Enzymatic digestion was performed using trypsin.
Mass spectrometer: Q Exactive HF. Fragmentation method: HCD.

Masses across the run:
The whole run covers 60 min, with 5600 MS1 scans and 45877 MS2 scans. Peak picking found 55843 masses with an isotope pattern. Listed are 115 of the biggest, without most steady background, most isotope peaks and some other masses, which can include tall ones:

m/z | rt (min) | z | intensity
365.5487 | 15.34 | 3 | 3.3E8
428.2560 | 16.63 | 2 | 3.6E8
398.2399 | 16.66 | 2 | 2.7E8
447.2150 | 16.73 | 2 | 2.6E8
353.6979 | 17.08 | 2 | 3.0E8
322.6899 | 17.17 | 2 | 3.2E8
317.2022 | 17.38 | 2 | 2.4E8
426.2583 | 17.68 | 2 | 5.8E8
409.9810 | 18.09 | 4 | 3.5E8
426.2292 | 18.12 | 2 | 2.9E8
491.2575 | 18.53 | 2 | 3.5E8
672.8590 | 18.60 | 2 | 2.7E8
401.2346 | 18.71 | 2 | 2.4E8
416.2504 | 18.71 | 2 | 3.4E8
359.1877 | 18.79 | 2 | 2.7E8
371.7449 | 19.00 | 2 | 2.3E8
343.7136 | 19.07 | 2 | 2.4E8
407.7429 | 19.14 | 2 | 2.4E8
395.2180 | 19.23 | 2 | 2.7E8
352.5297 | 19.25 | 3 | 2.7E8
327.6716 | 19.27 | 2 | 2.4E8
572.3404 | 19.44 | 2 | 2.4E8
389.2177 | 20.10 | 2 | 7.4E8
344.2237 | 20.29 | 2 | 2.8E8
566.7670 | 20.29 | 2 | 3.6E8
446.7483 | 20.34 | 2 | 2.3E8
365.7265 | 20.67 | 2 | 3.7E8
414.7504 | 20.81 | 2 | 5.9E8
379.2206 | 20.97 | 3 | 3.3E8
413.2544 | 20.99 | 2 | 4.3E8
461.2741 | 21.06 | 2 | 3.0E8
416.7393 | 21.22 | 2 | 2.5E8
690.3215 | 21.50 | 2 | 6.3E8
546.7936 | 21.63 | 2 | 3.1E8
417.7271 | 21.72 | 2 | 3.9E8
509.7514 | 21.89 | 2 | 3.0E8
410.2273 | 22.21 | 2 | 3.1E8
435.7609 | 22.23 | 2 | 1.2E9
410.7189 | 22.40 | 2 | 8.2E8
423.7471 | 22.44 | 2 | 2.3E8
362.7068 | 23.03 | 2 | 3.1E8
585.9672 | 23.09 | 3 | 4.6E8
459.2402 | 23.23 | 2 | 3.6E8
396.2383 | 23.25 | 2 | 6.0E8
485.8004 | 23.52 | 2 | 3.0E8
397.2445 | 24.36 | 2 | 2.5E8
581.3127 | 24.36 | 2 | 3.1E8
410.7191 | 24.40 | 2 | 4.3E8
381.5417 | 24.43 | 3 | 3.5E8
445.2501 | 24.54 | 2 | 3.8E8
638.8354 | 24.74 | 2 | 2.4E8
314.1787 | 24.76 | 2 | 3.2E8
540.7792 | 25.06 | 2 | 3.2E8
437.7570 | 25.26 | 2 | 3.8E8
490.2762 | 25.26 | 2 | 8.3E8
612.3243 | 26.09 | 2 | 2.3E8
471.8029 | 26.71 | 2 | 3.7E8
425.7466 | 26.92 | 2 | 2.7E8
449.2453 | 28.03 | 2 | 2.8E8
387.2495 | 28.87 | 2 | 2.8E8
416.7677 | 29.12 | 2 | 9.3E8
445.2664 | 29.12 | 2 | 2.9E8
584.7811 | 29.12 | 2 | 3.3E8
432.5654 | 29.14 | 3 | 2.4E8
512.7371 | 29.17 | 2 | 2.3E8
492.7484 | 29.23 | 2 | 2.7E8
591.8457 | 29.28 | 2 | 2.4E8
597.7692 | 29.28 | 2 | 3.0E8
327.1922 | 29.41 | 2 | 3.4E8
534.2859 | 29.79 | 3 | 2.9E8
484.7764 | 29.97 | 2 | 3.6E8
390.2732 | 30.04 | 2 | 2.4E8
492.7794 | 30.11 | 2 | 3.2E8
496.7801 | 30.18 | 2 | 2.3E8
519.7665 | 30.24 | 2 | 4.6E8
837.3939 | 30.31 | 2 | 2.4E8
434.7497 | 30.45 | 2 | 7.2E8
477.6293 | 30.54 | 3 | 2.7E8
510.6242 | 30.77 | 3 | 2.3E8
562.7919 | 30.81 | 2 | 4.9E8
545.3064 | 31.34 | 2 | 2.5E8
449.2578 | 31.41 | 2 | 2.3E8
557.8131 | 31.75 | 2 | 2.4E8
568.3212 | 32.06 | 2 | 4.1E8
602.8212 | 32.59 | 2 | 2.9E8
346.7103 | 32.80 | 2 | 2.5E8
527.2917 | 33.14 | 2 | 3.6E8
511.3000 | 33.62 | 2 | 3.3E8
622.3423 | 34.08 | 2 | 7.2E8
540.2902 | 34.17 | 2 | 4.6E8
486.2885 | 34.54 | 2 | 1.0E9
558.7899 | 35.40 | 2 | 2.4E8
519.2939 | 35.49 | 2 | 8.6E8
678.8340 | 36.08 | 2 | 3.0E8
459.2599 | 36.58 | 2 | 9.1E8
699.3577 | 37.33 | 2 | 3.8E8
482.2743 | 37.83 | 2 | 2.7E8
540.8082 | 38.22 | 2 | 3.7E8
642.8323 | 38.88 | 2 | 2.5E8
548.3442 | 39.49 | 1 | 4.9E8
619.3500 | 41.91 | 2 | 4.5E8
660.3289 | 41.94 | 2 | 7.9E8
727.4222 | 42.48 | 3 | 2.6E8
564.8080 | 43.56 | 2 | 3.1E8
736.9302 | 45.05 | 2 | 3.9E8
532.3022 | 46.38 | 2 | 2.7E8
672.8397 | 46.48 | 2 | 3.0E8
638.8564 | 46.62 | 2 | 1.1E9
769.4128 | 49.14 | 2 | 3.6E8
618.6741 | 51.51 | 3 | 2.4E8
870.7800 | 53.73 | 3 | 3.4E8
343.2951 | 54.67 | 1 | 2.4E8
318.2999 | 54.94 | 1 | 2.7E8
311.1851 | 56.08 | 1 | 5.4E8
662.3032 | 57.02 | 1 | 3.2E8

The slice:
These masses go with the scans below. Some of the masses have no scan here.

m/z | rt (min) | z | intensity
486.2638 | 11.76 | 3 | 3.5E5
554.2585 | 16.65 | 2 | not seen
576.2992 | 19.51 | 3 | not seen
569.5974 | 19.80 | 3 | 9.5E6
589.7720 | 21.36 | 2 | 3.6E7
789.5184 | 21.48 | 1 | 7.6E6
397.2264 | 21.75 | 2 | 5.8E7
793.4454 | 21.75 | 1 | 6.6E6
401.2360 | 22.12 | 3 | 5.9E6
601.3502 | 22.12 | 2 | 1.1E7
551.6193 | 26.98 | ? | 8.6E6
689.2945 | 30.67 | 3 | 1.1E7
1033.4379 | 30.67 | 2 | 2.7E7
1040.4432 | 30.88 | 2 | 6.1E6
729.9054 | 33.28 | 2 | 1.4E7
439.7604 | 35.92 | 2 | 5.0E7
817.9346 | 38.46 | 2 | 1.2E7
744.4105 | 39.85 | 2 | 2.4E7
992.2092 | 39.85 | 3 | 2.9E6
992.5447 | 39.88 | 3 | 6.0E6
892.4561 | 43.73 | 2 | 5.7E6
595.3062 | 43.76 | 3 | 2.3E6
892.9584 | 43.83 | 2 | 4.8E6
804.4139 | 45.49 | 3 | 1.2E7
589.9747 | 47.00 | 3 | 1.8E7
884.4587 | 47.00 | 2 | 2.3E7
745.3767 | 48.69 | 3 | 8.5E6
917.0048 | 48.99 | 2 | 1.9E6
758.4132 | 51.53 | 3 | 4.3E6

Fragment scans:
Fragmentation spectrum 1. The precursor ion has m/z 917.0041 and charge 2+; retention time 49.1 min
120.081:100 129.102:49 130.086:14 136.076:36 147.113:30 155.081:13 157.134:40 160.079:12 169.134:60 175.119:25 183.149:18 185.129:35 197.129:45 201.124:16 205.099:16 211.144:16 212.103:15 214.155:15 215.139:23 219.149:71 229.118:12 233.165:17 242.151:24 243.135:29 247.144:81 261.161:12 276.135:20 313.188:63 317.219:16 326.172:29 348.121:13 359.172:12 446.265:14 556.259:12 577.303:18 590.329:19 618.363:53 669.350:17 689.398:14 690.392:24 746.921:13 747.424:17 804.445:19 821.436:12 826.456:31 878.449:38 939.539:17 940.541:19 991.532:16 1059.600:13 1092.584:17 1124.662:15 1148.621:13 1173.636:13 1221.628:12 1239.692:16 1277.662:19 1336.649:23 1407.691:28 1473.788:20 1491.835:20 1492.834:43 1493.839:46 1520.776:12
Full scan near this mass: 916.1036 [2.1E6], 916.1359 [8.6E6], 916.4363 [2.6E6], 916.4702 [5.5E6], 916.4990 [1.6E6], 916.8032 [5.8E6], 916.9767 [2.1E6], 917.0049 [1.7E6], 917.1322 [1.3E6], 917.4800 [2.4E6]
Potential peptides: {"VFLPVETELWPNFLK via the M+1 peak": "65%"}
Peak assignments: {"Imm-F": 120.081, "y1-18": 129.102, "y1-17": 130.086, "y1": 147.113, "a2": 219.149, "b2": 247.144, "int(PVE)": 326.172, "int(PNF)": 359.172, "int(PVETE)": 556.259, "y5": 618.363, "int(PVETEL)": 669.350, "y6": 804.445}

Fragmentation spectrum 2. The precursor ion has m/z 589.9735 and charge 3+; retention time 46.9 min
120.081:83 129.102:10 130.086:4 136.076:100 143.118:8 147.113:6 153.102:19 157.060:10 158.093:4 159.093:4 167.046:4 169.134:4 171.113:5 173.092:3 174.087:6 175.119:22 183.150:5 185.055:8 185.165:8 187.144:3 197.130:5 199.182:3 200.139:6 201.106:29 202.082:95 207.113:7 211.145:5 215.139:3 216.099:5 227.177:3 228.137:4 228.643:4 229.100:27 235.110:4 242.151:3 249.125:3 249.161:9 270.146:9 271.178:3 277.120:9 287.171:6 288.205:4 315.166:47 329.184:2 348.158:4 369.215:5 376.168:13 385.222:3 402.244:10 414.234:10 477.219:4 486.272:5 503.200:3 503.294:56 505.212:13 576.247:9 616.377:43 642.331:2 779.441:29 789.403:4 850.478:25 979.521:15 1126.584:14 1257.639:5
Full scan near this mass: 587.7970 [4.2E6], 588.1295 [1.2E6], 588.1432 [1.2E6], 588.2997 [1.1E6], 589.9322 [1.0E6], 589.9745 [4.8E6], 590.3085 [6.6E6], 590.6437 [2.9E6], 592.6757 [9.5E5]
Potential peptides: {"SNIVPMFEAYITNLR": "99%"}
Peak assignments: {"Imm-F": 120.081, "Imm-Y": 136.076, "y1-17": 158.093, "int(VP-28)": 169.134, "a2": 174.087, "y1": 175.119, "b2-17": 185.055, "int(IT-28)": 187.144, "int(VP)": 197.130, "int(NI-28)": 200.139, "int(PM-28)": 201.106, "b2": 202.082, "int(AY-28)": 207.113, "int(IT)": 215.139, "int(TN)": 216.099, "int(NI)": 228.137, "int(PM)": 229.100, "int(AY)": 235.110, "int(FE-28)": 249.125, "y2-17": 271.178, "int(FE)": 277.120, "a3": 287.171, "y2": 288.205, "b3": 315.166, "int(ITN)": 329.184, "int(FEA)": 348.158, "int(PMF)": 376.168, "y3-17": 385.222, "y3": 402.244, "b4": 414.234, "y4-17": 486.272, "y4": 503.294, "int(PMFE)": 505.212, "int(PMFEA)": 576.247, "y5": 616.377, "b6": 642.331, "y6": 779.441, "b7": 789.403, "y7": 850.478, "y8": 979.521, "y9": 1126.584, "y10": 1257.639}

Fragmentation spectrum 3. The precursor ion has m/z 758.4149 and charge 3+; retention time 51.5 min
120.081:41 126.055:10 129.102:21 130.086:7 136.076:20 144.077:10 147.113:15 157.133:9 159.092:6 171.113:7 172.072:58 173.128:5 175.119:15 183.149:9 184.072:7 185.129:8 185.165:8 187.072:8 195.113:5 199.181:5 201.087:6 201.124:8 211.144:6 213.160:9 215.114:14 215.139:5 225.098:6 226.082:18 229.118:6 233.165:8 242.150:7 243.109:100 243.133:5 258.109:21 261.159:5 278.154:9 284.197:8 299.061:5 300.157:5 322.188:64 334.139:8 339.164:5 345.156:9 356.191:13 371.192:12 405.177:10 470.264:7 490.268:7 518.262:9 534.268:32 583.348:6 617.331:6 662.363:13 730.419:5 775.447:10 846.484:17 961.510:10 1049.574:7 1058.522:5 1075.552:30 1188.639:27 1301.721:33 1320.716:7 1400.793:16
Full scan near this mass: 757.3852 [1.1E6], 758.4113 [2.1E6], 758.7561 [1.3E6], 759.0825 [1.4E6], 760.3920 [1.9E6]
Potential peptides: no confident match

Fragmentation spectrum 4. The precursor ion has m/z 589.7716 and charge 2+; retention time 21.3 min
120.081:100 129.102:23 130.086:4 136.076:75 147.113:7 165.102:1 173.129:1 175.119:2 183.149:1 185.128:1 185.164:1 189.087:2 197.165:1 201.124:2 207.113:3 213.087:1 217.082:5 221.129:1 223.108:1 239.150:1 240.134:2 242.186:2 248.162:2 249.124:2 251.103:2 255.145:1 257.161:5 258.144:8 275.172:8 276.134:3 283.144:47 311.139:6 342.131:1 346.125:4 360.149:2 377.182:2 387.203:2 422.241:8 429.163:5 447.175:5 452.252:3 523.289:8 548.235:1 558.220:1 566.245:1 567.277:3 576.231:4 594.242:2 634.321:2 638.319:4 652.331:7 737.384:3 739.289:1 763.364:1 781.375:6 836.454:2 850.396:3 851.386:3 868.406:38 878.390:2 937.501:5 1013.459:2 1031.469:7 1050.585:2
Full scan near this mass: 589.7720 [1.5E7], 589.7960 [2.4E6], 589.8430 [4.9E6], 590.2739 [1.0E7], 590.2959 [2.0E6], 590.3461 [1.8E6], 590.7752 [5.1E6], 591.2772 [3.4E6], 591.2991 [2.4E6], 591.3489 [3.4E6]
Potential peptides: {"FYSEETFQK": "99%"}
Peak assignments: {"Imm-F": 120.081, "y1-18": 129.102, "y1-17": 130.086, "Imm-Y": 136.076, "y1": 147.113, "int(SE-28)": 189.087, "int(SE)": 217.082, "int(TF-28)": 221.129, "int(YS-28)": 223.108, "int(TF)": 249.124, "int(YS)": 251.103, "y2-18": 257.161, "y2-17": 258.144, "y2": 275.172, "int(FQ)": 276.134, "a2": 283.144, "b2": 311.139, "int(SEE)": 346.125, "int(TFQ)": 377.182, "y3": 422.241, "int(SEET)": 447.175, "y4": 523.289, "y5-18": 634.321, "y5": 652.331, "b6-18": 739.289, "y6-18": 763.364, "y6": 781.375, "y7-18": 850.396, "y7-17": 851.386, "y7": 868.406, "y8-18": 1013.459, "y8": 1031.469}

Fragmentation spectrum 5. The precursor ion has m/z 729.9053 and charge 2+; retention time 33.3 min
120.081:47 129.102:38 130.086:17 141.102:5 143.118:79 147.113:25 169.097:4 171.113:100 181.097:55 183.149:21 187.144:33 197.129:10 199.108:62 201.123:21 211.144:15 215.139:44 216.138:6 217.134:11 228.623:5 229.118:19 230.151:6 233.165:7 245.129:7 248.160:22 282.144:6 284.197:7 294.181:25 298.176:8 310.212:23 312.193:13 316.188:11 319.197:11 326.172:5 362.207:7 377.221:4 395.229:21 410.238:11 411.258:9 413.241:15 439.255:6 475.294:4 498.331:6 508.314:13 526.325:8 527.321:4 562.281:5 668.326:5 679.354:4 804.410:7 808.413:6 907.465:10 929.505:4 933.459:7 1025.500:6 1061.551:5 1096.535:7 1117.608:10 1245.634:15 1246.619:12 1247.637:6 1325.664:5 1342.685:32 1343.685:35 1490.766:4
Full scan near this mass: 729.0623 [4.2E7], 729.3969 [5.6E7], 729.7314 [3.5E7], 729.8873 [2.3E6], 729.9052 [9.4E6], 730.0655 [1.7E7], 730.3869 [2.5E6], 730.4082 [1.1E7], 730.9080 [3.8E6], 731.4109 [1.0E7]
Potential peptides: {"DILPIVEGSTVSTK": "90%"}
Peak assignments: {"y1-18": 129.102, "y1-17": 130.086, "y1": 147.113, "a2": 201.123, "b2": 229.118, "y2-18": 230.151, "y2": 248.160, "a4": 411.258, "b4": 439.255, "y9": 907.465, "y11": 1117.608}
Another precursor seems to contribute: VAPTITLFPPSKEELNEATK (3+), giving b2 171.113, y3 319.197, y5 562.281, y7 804.410, y9 1061.551, y11 1245.634, y12 1342.685

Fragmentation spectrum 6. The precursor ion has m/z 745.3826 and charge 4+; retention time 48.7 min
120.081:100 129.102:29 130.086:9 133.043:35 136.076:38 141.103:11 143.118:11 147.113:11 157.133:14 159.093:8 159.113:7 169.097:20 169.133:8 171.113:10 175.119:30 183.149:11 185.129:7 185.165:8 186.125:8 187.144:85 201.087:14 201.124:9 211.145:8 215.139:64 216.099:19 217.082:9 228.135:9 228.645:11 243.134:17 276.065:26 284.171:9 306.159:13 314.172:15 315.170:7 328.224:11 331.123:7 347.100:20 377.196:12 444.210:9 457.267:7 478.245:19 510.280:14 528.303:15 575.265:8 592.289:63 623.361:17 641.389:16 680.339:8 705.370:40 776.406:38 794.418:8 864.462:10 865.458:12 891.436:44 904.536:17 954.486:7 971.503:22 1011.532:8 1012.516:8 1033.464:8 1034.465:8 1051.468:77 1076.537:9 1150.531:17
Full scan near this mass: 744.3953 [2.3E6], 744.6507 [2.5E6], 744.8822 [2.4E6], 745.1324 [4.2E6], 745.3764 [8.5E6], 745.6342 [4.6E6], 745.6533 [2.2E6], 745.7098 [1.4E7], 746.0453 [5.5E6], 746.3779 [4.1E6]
Potential peptides: {"VTNHDIIAFLTNVAEYVGEDSKYIHK via the M+2 peak": "55%", "VTNHDIIAFLTN(+0.98)VAEYVGEDSKYIHK via the M+1 peak": "5%"}
Either deamidation, or the instrument picked a heavier isotope.
Peak assignments for the leading candidate: {"Imm-F": 120.081, "y1-18": 129.102, "y1-17": 130.086, "Imm-Y": 136.076, "y1": 147.113, "b2": 201.124, "y2": 284.171, "b3": 315.170, "b6": 680.339, "b7-17": 776.406, "b8": 864.462, "b8 13C": 865.458, "b9": 1011.532, "y9": 1076.537}

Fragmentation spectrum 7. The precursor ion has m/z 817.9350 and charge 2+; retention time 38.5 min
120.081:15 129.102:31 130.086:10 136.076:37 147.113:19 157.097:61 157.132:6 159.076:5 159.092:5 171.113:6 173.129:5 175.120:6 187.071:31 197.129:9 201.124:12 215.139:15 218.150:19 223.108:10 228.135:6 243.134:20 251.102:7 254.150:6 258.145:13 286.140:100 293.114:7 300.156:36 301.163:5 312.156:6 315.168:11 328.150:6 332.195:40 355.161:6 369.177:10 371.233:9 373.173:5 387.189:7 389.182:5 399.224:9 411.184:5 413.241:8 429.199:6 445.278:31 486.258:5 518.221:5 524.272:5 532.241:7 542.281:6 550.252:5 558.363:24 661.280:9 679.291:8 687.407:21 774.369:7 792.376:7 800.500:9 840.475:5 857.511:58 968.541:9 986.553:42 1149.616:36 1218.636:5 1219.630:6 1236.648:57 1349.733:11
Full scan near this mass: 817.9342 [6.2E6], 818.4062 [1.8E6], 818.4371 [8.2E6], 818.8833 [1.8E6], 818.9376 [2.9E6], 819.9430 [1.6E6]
Potential peptides: {"VGELSYEGLELINAK": "99%"}
Peak assignments: {"a2": 129.102, "y1-17": 130.086, "Imm-Y": 136.076, "y1": 147.113, "b2": 157.097, "int(GE-28)": 159.076, "int(GL)": 171.113, "int(GE)": 187.071, "y2-17": 201.124, "int(EL-28)": 215.139, "y2": 218.150, "int(SY-28)": 223.108, "int(IN)": 228.135, "int(EL)": 243.134, "int(SY)": 251.102, "a3": 258.145, "b3": 286.140, "int(YE)": 293.114, "int(GEL)": 300.156, "y3-17": 315.168, "y3": 332.195, "int(GELS)": 387.189, "b4": 399.224, "int(GLEL)": 413.241, "int(EGLE)": 429.199, "y4": 445.278, "b5": 486.258, "y5": 558.363, "y6": 687.407, "y8": 857.511, "y9-18": 968.541, "y9": 986.553, "y10": 1149.616, "y11-18": 1218.636, "y11-17": 1219.630, "y11": 1236.648, "y12": 1349.733}

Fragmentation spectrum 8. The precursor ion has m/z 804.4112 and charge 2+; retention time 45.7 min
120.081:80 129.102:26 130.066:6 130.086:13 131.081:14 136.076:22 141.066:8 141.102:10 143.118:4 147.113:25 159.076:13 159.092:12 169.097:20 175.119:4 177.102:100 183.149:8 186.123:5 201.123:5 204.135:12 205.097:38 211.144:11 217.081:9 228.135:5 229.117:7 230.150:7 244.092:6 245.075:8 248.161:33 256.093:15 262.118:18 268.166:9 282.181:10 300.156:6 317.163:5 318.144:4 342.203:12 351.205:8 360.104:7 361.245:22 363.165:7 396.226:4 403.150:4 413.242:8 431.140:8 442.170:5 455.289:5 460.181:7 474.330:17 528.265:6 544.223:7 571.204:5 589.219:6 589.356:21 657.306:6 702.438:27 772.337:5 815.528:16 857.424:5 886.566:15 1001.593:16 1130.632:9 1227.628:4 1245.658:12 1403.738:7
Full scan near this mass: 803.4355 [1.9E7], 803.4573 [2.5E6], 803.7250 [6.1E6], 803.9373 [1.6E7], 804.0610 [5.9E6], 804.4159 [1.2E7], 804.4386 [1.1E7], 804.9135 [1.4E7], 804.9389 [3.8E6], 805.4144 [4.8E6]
Potential peptides: {"GFGTDEDAIIDILTK": "99%"}
Peak assignments: {"Imm-F": 120.081, "y1-18": 129.102, "y1-17": 130.086, "int(GT-28)": 131.081, "int(GT-18)": 141.066, "y1": 147.113, "int(GT)": 159.076, "a2": 177.102, "int(ID-28)": 201.123, "b2": 205.097, "int(TD)": 217.081, "int(ID)": 229.117, "y2-18": 230.150, "int(DE)": 245.075, "y2": 248.161, "b3": 262.118, "int(DAI)": 300.156, "int(IID)": 342.203, "int(DED)": 360.104, "y3": 361.245, "b4": 363.165, "int(DAII)": 413.242, "int(DEDA)": 431.140, "int(IIDI)": 455.289, "b5-18": 460.181, "y4": 474.330, "b6-18": 589.219, "y5": 589.356, "y6": 702.438, "y7": 815.528, "y8": 886.566, "y9": 1001.593, "y10": 1130.632, "y11": 1245.658, "y13": 1403.738}

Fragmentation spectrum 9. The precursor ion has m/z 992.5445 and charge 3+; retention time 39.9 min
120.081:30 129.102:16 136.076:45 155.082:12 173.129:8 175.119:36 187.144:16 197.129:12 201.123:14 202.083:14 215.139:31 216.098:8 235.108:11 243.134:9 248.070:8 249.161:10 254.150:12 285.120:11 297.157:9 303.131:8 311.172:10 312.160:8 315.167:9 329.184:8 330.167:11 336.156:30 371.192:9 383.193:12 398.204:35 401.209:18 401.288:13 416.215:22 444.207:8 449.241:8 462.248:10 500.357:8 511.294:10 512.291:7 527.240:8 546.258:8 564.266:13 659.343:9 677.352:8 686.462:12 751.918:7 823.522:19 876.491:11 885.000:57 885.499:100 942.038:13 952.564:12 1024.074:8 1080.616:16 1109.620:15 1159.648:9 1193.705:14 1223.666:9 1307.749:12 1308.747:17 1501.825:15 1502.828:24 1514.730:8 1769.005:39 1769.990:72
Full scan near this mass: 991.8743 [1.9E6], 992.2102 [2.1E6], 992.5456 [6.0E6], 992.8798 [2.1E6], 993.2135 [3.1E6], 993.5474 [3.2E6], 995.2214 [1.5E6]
Potential peptides: {"LTNSIEVTAYIPGIGHN(+0.98)LQEHSVVLIR via the M+1 peak": "70%", "LTNSIEVTAYIPGIGHNLQEHSVVLIR via the M+2 peak": "20%"}
Either deamidation, or the instrument picked a heavier isotope.
Peak assignments for the leading candidate: {"Imm-Y": 136.076, "int(PG)": 155.082, "int(SI-28)": 173.129, "y1": 175.119, "a2": 187.144, "b2-18": 197.129, "int(SI)": 201.123, "int(NS)": 202.083, "b2": 215.139, "int(TN)": 216.098, "int(AY)": 235.108, "int(IE)": 243.134, "int(TNS-18)": 285.120, "int(NSI-18)": 297.157, "int(TNS)": 303.131, "b3-18": 311.172, "b3-17": 312.160, "int(NSI)": 315.167, "b3": 329.184, "int(SIE)": 330.167, "int(TAY)": 336.156, "b4-18": 398.204, "int(EVTA)": 401.209, "y3": 401.288, "b4": 416.215, "int(TAYI)": 449.241, "int(PGIGH)": 462.248, "y4": 500.357, "b5-18": 511.294, "y6": 686.462, "y13^2": 751.918, "y7": 823.522, "y16-18^2": 876.491, "y16^2": 885.499, "y17^2": 942.038, "y8": 952.564, "y9": 1080.616, "y20^2": 1109.620, "y10": 1193.705, "y22^2": 1223.666, "y11": 1308.747, "y13": 1502.828, "y16": 1769.990}

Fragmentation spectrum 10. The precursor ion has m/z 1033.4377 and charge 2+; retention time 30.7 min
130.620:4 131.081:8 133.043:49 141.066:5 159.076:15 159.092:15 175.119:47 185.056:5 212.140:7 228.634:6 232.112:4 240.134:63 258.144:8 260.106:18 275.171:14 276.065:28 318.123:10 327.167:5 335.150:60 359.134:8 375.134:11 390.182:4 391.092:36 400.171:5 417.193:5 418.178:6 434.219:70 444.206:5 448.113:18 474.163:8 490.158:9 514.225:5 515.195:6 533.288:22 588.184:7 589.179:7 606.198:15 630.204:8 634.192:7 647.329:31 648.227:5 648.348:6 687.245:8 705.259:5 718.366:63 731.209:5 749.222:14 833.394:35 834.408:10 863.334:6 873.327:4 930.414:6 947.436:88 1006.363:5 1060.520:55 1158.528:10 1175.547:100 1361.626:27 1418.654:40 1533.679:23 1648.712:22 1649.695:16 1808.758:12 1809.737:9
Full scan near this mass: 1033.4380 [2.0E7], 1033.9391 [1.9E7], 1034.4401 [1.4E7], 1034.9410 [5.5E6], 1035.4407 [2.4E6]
Potential peptides: {"GTVC(+57.02)DDGWDINDANVVC(+57.02)R": "99%"}
Peak assignments: {"a2": 131.081, "Imm-C(cam)": 133.043, "b2-18": 141.066, "b2": 159.076, "Imm-W": 159.092, "y1": 175.119, "int(VC(+57.02)-28)": 232.112, "b3-18": 240.134, "b3": 258.144, "int(VC(+57.02))": 260.106, "int(C(+57.02)D)": 276.065, "y2-17": 318.123, "y2": 335.150, "int(DGW)": 359.134, "int(VC(+57.02)D)": 375.134, "a4": 390.182, "int(C(+57.02)DD)": 391.092, "y3-17": 417.193, "b4": 418.178, "y3": 434.219, "int(C(+57.02)DDG)": 448.113, "int(DDGW)": 474.163, "int(VC(+57.02)DD)": 490.158, "b5-18": 515.195, "y4": 533.288, "y5": 647.329, "b6": 648.227, "b7-18": 687.245, "b7": 705.259, "y6": 718.366, "y7": 833.394, "b8-18": 873.327, "y8-17": 930.414, "y8": 947.436, "b9": 1006.363, "y9": 1060.520, "y10-17": 1158.528, "y10": 1175.547, "y11": 1361.626, "y12": 1418.654, "y13": 1533.679, "y14": 1648.712}

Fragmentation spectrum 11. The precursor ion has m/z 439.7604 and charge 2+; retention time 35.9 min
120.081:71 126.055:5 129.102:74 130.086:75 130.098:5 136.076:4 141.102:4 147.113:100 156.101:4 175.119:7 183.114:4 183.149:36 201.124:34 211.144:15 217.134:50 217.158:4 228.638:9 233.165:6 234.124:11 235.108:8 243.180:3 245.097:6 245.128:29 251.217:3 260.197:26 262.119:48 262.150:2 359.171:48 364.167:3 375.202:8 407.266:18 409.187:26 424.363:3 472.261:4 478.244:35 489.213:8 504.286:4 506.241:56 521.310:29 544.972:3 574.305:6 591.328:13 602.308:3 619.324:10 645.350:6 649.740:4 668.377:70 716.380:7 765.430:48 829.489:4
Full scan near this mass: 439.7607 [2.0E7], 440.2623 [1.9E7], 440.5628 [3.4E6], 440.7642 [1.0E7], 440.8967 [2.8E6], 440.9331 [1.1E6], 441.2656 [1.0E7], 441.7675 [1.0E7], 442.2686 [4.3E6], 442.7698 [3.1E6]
Potential peptides: {"LPFNFIK": "99%"}
Peak assignments: {"Imm-F": 120.081, "y1-18": 129.102, "y1-17": 130.086, "y1": 147.113, "a2": 183.149, "b2": 211.144, "int(PF-28)": 217.134, "int(FN-28)": 234.124, "int(PF)": 245.128, "y2": 260.197, "int(FN)": 262.119, "int(PFN)": 359.171, "int(NFI)": 375.202, "y3": 407.266, "int(FNF)": 409.187, "b4": 472.261, "y4-17": 504.286, "int(PFNF)": 506.241, "y4": 521.310, "a5": 591.328, "b5": 619.324, "y5": 668.377, "y6": 765.430}

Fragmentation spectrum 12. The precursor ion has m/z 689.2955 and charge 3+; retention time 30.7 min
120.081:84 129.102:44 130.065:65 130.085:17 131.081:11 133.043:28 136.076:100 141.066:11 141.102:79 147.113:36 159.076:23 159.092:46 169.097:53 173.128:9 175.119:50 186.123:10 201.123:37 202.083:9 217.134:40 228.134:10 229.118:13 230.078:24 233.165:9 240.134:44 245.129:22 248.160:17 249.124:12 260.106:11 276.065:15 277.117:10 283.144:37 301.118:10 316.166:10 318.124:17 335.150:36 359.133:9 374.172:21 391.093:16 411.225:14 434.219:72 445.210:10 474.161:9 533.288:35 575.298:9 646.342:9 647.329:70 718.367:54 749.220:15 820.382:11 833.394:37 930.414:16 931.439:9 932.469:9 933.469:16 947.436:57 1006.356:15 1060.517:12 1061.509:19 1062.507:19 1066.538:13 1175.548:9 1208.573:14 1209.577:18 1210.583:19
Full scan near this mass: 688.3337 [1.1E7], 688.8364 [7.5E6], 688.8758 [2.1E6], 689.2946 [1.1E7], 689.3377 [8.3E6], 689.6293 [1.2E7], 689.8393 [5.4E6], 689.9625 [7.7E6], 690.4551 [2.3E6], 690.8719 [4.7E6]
Same neutral mass as scan 10, in a different charge state and at about the same time. Recurring here: scan 10's y3, y4, y5, y6, y7, y8, y9 and y10.
Potential peptides: {"GTVC(+57.02)DDGWDINDANVVC(+57.02)R": "99%"}
Peak assignments: {"a2": 131.081, "Imm-C(cam)": 133.043, "b2-18": 141.066, "b2": 159.076, "Imm-W": 159.092, "y1": 175.119, "b3-18": 240.134, "y2-17": 318.124, "y2": 335.150, "int(DGW)": 359.133, "int(C(+57.02)DD)": 391.093, "y3": 434.219, "int(DDGW)": 474.161, "y4": 533.288, "y5": 647.329, "y6": 718.367, "y7": 833.394, "y8-17": 930.414, "y8": 947.436, "b9": 1006.356, "y9": 1060.517, "y10": 1175.548}

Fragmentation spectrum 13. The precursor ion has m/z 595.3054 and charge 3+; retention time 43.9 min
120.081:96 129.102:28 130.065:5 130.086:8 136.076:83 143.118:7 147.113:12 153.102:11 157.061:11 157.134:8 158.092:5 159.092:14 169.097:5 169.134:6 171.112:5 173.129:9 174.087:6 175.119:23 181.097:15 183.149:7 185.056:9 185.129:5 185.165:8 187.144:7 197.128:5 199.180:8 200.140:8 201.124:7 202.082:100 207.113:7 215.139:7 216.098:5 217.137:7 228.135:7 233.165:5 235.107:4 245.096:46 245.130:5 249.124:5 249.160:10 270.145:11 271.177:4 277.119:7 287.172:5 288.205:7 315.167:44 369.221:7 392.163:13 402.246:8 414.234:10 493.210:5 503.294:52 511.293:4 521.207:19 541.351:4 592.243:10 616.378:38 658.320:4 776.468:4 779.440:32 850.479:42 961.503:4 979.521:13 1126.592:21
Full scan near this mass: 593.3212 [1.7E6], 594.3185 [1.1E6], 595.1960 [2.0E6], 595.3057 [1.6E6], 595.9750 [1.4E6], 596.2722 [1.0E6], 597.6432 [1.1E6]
Relative to scan 2, the neutral mass is about 16.00 Da heavier. The peaks in common include that scan's y2, y3, y4, y5, y6, y7, y8 and y9. Shifted by that mass: that scan's b6 to 658.320.
Potential peptides: {"SNIVPM(+15.99)FEAYITNLR": "99%"}
Peak assignments: {"Imm-F": 120.081, "Imm-Y": 136.076, "y1-17": 158.092, "int(VP-28)": 169.134, "a2": 174.087, "y1": 175.119, "b2-17": 185.056, "int(IT-28)": 187.144, "int(VP)": 197.128, "int(NI-28)": 200.140, "b2": 202.082, "int(AY-28)": 207.113, "int(IT)": 215.139, "int(TN)": 216.098, "int(NI)": 228.135, "int(AY)": 235.107, "int(PM(+15.99))": 245.096, "int(FE-28)": 249.124, "y2-17": 271.177, "int(FE)": 277.119, "a3": 287.172, "y2": 288.205, "b3": 315.167, "int(PM(+15.99)F)": 392.163, "y3": 402.246, "b4": 414.234, "y4": 503.294, "b5": 511.293, "int(PM(+15.99)FE)": 521.207, "int(PM(+15.99)FEA)": 592.243, "y5": 616.378, "b6": 658.320, "y6": 779.440, "y7": 850.479, "y8-18": 961.503, "y8": 979.521, "y9": 1126.592}

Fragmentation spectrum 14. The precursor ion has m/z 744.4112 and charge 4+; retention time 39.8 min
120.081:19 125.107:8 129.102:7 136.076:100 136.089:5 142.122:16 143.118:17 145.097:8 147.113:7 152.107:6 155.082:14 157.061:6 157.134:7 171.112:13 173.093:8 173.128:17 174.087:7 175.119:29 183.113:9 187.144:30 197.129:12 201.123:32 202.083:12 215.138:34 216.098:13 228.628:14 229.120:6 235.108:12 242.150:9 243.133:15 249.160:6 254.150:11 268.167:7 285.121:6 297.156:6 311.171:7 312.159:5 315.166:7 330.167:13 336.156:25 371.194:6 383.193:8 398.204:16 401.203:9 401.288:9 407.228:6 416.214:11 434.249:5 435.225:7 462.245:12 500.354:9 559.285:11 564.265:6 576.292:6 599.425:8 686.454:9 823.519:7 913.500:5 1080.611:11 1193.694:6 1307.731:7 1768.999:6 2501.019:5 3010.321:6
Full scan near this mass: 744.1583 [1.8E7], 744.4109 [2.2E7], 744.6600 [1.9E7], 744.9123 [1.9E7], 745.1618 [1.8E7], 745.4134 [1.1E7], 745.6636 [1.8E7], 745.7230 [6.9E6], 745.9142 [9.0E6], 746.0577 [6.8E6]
Potential peptides: {"LTNSIEVTAYIPGIGHNLQEHSVVLIR via the M+1 peak": "90%"}
Peak assignments: {"Imm-Y": 136.076, "int(GI-28)": 143.118, "int(TA-28)": 145.097, "int(PG)": 155.082, "int(GI)": 171.112, "int(TA)": 173.093, "int(SI-28)": 173.128, "int(NS-28)": 174.087, "y1": 175.119, "int(SI-18)": 183.113, "a2": 187.144, "b2-18": 197.129, "int(SI)": 201.123, "int(NS)": 202.083, "b2": 215.138, "int(TN)": 216.098, "int(EV)": 229.120, "int(AY)": 235.108, "int(LQ)": 242.150, "int(IE)": 243.133, "int(IPG)": 268.167, "int(NSI-18)": 297.156, "b3-18": 311.171, "b3-17": 312.159, "int(NSI)": 315.166, "int(SIE)": 330.167, "int(TAY)": 336.156, "int(LQE)": 371.194, "b4-18": 398.204, "int(EVTA)": 401.203, "y3": 401.288, "b4": 416.214, "int(VTAY)": 435.225, "int(PGIGH)": 462.245, "y4": 500.354, "int(PGIGHN)": 576.292, "y5": 599.425, "y6": 686.454, "y7": 823.519, "y9": 1080.611, "y10": 1193.694, "y11": 1307.731, "y16": 1768.999}

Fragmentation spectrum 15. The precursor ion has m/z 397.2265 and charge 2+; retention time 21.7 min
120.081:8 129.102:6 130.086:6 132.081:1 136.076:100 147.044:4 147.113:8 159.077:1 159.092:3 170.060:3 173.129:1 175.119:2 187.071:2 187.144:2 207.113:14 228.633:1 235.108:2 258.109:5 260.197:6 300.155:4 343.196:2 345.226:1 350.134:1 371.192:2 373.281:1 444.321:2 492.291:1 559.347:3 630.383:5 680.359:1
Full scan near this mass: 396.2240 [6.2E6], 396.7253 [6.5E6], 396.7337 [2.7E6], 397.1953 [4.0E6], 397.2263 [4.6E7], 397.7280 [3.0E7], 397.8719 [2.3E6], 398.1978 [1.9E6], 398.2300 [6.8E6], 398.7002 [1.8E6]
Potential peptides: {"YADALLK": "99%"}
Peak assignments: {"y1-18": 129.102, "y1-17": 130.086, "Imm-Y": 136.076, "y1": 147.113, "int(AD-28)": 159.077, "int(AD)": 187.071, "a2": 207.113, "b2": 235.108, "int(ADA)": 258.109, "y2": 260.197, "int(DAL)": 300.155, "b3": 350.134, "int(ADAL)": 371.192, "y3": 373.281, "y4": 444.321, "y5": 559.347, "y6": 630.383}

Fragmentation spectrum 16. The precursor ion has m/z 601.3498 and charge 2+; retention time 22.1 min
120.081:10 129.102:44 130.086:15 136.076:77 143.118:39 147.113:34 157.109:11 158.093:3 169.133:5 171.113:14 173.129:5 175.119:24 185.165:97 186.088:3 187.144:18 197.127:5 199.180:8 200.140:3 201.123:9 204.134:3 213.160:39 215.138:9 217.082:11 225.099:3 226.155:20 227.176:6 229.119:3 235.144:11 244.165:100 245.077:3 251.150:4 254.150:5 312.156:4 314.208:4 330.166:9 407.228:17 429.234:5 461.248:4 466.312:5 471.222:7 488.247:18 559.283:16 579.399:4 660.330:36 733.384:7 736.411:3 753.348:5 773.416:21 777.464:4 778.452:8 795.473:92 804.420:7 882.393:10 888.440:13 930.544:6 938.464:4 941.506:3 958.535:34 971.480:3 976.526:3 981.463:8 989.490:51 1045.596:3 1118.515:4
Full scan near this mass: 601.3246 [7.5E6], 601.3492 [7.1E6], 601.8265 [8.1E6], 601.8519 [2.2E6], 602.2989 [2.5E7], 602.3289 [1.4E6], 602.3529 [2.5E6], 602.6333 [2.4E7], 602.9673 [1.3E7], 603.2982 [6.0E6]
Potential peptides: {"RPVILTDYPK": "99%"}
Peak assignments: {"y1-18": 129.102, "y1-17": 130.086, "Imm-Y": 136.076, "y1": 147.113, "y2-18": 226.155, "y2": 244.165, "y5^2": 312.156, "int(LTD)": 330.166, "y3": 407.228, "b4": 466.312, "b5": 579.399, "b7-18": 777.464, "b7-17": 778.452, "b7": 795.473, "a8": 930.544, "b8-17": 941.506, "b8": 958.535, "y9": 1045.596}
Another precursor seems to contribute: VITDLTAPSER (2+), giving y1 175.119, b2 213.160, b3 314.208, b4 429.234, y4 488.247, y5 559.283, y6 660.330, y7 773.416, y8 888.440, y9 989.490

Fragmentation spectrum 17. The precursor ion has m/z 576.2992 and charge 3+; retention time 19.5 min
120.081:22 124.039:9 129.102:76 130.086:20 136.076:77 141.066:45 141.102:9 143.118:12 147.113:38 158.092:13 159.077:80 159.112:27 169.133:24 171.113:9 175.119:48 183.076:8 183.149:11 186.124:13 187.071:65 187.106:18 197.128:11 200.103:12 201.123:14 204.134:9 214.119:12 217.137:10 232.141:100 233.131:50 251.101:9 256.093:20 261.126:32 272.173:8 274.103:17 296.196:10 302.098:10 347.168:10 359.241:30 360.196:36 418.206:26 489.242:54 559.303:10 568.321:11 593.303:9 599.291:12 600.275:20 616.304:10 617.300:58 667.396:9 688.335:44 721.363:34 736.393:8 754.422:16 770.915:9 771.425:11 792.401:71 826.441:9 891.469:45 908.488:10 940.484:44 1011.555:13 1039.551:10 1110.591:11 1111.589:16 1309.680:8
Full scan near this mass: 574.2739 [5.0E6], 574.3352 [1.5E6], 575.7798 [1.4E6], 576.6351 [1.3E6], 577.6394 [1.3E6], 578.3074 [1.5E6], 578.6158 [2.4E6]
Potential peptides: {"GESVSRPLNVAQAADGR": "99%"}
Peak assignments: {"int(VA-28)": 143.118, "y1-17": 158.092, "a2": 159.077, "int(SV-28)": 159.112, "int(VA)": 171.113, "y1": 175.119, "int(NV-28)": 186.124, "b2": 187.071, "int(SV)": 187.106, "int(AQ)": 200.103, "int(NV)": 214.119, "y2": 232.141, "b3-18": 256.093, "b3": 274.103, "y3": 347.168, "y4": 418.206, "y5": 489.242, "y6-18": 599.291, "y6-17": 600.275, "b6": 616.304, "y6": 617.300, "y7": 688.335, "y15^2": 770.915, "b8": 826.441, "b9": 940.484, "a10": 1011.555, "b10": 1039.551, "b11": 1110.591, "y11": 1111.589, "b13": 1309.680}

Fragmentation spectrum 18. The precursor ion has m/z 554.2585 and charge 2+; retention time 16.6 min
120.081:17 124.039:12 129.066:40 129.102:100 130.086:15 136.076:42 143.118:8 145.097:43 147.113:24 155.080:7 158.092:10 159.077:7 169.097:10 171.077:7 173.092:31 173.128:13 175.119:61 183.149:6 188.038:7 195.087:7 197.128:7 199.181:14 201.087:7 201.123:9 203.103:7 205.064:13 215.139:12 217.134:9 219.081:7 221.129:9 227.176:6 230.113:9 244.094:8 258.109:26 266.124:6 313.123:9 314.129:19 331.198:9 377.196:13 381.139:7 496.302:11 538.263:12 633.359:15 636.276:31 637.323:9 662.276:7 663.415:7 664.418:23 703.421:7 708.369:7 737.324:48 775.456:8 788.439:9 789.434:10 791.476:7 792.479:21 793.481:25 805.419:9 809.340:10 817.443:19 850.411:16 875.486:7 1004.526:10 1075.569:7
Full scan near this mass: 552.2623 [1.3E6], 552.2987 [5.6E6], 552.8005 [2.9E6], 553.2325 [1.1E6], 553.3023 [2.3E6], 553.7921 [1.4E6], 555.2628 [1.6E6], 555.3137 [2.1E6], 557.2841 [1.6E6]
Potential peptides: {"GAELTGSDMAR": "99%"}
Peak assignments: {"b2": 129.066, "y1-17": 158.092, "y1": 175.119, "a3": 230.113, "b3": 258.109, "y3": 377.196, "y6": 636.276, "y7": 737.324, "y8": 850.411}

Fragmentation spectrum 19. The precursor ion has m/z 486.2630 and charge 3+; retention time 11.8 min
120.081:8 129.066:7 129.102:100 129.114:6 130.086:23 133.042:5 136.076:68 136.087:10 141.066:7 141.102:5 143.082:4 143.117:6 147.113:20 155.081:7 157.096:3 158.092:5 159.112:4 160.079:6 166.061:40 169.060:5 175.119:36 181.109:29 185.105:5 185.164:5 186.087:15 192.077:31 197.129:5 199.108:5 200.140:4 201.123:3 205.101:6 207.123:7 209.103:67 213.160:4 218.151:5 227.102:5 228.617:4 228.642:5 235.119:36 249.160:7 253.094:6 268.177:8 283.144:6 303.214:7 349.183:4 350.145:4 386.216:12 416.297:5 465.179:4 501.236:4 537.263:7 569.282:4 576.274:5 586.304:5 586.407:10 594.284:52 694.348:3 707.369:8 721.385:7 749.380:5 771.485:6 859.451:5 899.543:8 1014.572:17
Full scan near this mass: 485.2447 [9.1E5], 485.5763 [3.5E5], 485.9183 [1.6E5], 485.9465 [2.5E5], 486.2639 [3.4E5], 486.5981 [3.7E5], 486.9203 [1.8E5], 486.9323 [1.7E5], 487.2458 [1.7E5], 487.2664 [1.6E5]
Potential peptides: {"AHPHDGAGQGLIKR": "99%"}
Peak assignments: {"Imm-R": 129.114, "y1-17": 158.092, "y1": 175.119, "a2": 181.109, "int(GAG)": 186.087, "y3-17^2": 200.140, "b2": 209.103, "y2": 303.214, "int(PHD)": 350.145, "y3": 416.297, "b12-17^2": 569.282, "y5": 586.407, "y7": 771.485, "y9": 899.543, "y10": 1014.572}

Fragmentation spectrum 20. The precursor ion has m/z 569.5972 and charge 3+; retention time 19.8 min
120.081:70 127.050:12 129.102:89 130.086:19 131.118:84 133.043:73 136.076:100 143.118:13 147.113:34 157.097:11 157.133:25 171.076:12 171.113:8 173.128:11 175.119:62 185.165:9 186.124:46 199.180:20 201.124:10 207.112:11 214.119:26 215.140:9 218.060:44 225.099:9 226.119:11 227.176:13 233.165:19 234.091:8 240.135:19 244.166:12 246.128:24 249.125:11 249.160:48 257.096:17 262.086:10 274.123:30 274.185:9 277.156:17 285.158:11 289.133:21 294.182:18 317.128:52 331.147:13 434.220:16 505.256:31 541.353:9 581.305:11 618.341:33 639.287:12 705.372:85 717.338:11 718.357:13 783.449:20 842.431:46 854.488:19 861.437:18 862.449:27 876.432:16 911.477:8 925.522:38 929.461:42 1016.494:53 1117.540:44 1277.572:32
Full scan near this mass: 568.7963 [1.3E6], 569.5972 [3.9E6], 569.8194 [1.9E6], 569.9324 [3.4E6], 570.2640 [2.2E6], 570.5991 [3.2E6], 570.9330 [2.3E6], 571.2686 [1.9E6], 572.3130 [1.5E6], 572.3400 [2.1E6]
Potential peptides: {"IC(+57.02)GVC(+57.02)TSSHSLAC(+57.02)VR": "99%"}
Peak assignments: {"Imm-C(cam)": 133.043, "y1": 175.119, "a2": 246.128, "b2": 274.123, "y2": 274.185, "int(C(+57.02)GV)": 317.128, "b3": 331.147, "y3": 434.220, "y4": 505.256, "y5": 618.341, "y11^2": 639.287, "y6": 705.372, "y13^2": 717.338, "y7": 842.431, "y8": 929.461, "y9": 1016.494, "y10": 1117.540, "y11": 1277.572}

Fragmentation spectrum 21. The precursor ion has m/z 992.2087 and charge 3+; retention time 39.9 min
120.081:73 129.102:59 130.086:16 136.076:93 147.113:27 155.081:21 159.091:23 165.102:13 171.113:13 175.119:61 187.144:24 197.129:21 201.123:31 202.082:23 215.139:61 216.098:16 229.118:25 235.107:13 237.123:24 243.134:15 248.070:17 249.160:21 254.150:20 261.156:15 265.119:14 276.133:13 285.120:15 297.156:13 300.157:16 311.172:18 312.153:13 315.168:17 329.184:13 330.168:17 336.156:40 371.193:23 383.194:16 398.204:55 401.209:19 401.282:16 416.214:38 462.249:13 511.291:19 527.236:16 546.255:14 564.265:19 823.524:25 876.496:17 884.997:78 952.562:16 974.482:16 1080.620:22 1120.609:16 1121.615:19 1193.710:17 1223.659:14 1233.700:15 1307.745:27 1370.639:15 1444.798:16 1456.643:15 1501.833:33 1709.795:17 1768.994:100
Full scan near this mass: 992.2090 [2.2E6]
Potential peptides: {"LTNSIEVTAYIPGIGHNLQEHSVVLIR via the M+1 peak": "99%"}
Peak assignments: {"Imm-Y": 136.076, "int(PG)": 155.081, "int(GI)": 171.113, "y1": 175.119, "a2": 187.144, "b2-18": 197.129, "int(SI)": 201.123, "int(NS)": 202.082, "b2": 215.139, "int(TN)": 216.098, "int(EV)": 229.118, "int(AY)": 235.107, "int(IE)": 243.134, "int(NSI-18)": 297.156, "b3-18": 311.172, "b3-17": 312.153, "int(NSI)": 315.168, "b3": 329.184, "int(SIE)": 330.168, "int(TAY)": 336.156, "int(LQE)": 371.193, "b4-18": 398.204, "y3": 401.282, "b4": 416.214, "int(PGIGH)": 462.249, "b5-18": 511.291, "y7": 823.524, "y16-17^2": 876.496, "y16^2": 884.997, "y8": 952.562, "y9": 1080.620, "y10": 1193.710, "y11": 1307.745, "y12": 1444.798, "y13": 1501.833, "y16": 1768.994}

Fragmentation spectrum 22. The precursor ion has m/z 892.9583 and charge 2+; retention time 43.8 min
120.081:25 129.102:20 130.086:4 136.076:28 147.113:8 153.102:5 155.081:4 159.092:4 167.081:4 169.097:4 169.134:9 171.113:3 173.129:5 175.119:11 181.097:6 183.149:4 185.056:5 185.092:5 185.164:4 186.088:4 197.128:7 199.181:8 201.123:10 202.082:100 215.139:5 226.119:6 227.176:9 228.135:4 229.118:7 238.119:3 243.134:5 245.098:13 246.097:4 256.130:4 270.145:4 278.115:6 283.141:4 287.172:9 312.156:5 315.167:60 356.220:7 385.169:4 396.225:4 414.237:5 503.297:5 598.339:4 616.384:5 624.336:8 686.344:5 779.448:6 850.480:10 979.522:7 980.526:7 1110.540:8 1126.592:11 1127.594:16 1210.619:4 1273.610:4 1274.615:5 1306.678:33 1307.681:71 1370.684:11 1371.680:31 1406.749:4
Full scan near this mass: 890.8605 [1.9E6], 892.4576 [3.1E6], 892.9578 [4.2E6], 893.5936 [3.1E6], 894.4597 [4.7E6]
Potential peptides: {"SNIVPM(+15.99)FEAYITNLR via the M+1 peak": "99%"}
Peak assignments: {"Imm-F": 120.081, "Imm-Y": 136.076, "int(VP-28)": 169.134, "y1": 175.119, "b2-17": 185.056, "int(VP)": 197.128, "b2": 202.082, "int(IT)": 215.139, "int(NI)": 228.135, "int(PM(+15.99))": 245.098, "a3": 287.172, "b3": 315.167, "b4-18": 396.225, "b4": 414.237, "y4": 503.297, "y5": 616.384, "y6": 779.448, "y7": 850.480, "y8": 979.522, "y8 13C": 980.526, "y9": 1126.592, "y9 13C": 1127.594, "y10": 1273.610, "y10 13C": 1274.615, "y11-64": 1306.678, "y11-64 13C": 1307.681, "y11": 1370.684, "y11 13C": 1371.680}

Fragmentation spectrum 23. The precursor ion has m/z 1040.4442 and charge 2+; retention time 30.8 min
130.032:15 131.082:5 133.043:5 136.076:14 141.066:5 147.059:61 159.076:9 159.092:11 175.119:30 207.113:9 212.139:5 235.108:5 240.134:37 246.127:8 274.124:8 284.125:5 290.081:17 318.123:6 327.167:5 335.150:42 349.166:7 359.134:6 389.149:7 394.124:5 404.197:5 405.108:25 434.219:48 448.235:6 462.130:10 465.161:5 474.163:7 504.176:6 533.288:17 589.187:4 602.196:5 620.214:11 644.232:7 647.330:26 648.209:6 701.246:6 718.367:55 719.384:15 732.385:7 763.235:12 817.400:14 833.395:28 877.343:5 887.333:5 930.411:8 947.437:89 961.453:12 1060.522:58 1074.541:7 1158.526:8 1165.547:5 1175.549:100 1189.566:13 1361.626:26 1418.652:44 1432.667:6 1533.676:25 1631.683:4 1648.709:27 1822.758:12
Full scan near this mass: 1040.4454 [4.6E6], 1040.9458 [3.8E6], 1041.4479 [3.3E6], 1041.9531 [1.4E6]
Compared with scan 12, this peptide measures about 14.01 Da heavier. Shared peaks include that scan's y3, y4, y5, y6, y7, y8, y9 and y10.
Potential peptides: {"GTVC(+71.04)DDGWDINDANVVC(+57.02)R": "90%"}
Peak assignments: {"a2": 131.082, "Imm-C(cam)": 133.043, "b2-18": 141.066, "b2": 159.076, "Imm-W": 159.092, "y1": 175.119, "b3-18": 240.134, "int(VC(+71.04)-28)": 246.127, "int(VC(+71.04))": 274.124, "int(C(+71.04)D)": 290.081, "y2-17": 318.123, "y2": 335.150, "int(DGW)": 359.134, "int(VC(+71.04)D)": 389.149, "int(C(+71.04)DD)": 405.108, "y3": 434.219, "int(C(+71.04)DDG)": 462.130, "int(DDGW)": 474.163, "int(VC(+71.04)DD)": 504.176, "y4": 533.288, "b6-18": 644.232, "y5": 647.330, "y6": 718.367, "y7": 833.395, "b8-18": 887.333, "y8-17": 930.411, "y8": 947.437, "y9": 1060.522, "y10-17": 1158.526, "y10": 1175.549, "y11": 1361.626, "y12": 1418.652, "y13": 1533.676, "y14-17": 1631.683, "y14": 1648.709, "y15": 1822.758}

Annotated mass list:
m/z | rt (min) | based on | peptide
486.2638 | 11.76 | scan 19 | AHPHDGAGQGLIKR
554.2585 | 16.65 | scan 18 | GAELTGSDMAR
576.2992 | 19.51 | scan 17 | GESVSRPLNVAQAADGR
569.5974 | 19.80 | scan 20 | IC(+57.02)GVC(+57.02)TSSHSLAC(+57.02)VR
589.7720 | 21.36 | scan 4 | FYSEETFQK
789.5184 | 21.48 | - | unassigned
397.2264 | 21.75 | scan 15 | YADALLK
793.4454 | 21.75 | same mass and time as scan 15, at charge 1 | YADALLK
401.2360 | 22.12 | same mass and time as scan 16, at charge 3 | RPVILTDYPK
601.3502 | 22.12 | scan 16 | RPVILTDYPK
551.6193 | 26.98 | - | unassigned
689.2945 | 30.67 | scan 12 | GTVC(+57.02)DDGWDINDANVVC(+57.02)R
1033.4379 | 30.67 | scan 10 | GTVC(+57.02)DDGWDINDANVVC(+57.02)R
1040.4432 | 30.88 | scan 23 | GTVC(+71.04)DDGWDINDANVVC(+57.02)R
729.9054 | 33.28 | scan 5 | DILPIVEGSTVSTK
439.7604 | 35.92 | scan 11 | LPFNFIK
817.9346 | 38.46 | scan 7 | VGELSYEGLELINAK
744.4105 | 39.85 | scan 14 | LTNSIEVTAYIPGIGHNLQEHSVVLIR via the M+1 peak
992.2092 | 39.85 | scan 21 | LTNSIEVTAYIPGIGHNLQEHSVVLIR via the M+1 peak
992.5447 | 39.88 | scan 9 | LTNSIEVTAYIPGIGHN(+0.98)LQEHSVVLIR via the M+1 peak (uncertain)
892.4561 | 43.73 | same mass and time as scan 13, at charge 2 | SNIVPM(+15.99)FEAYITNLR
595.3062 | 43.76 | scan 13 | SNIVPM(+15.99)FEAYITNLR
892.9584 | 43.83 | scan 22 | SNIVPM(+15.99)FEAYITNLR via the M+1 peak
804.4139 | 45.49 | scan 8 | GFGTDEDAIIDILTK
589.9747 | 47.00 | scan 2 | SNIVPMFEAYITNLR
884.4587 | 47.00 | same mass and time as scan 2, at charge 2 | SNIVPMFEAYITNLR
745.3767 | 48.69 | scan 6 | VTNHDIIAFLTNVAEYVGEDSKYIHK via the M+2 peak (uncertain)
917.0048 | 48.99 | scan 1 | VFLPVETELWPNFLK via the M+1 peak (uncertain)
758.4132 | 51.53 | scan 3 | unassigned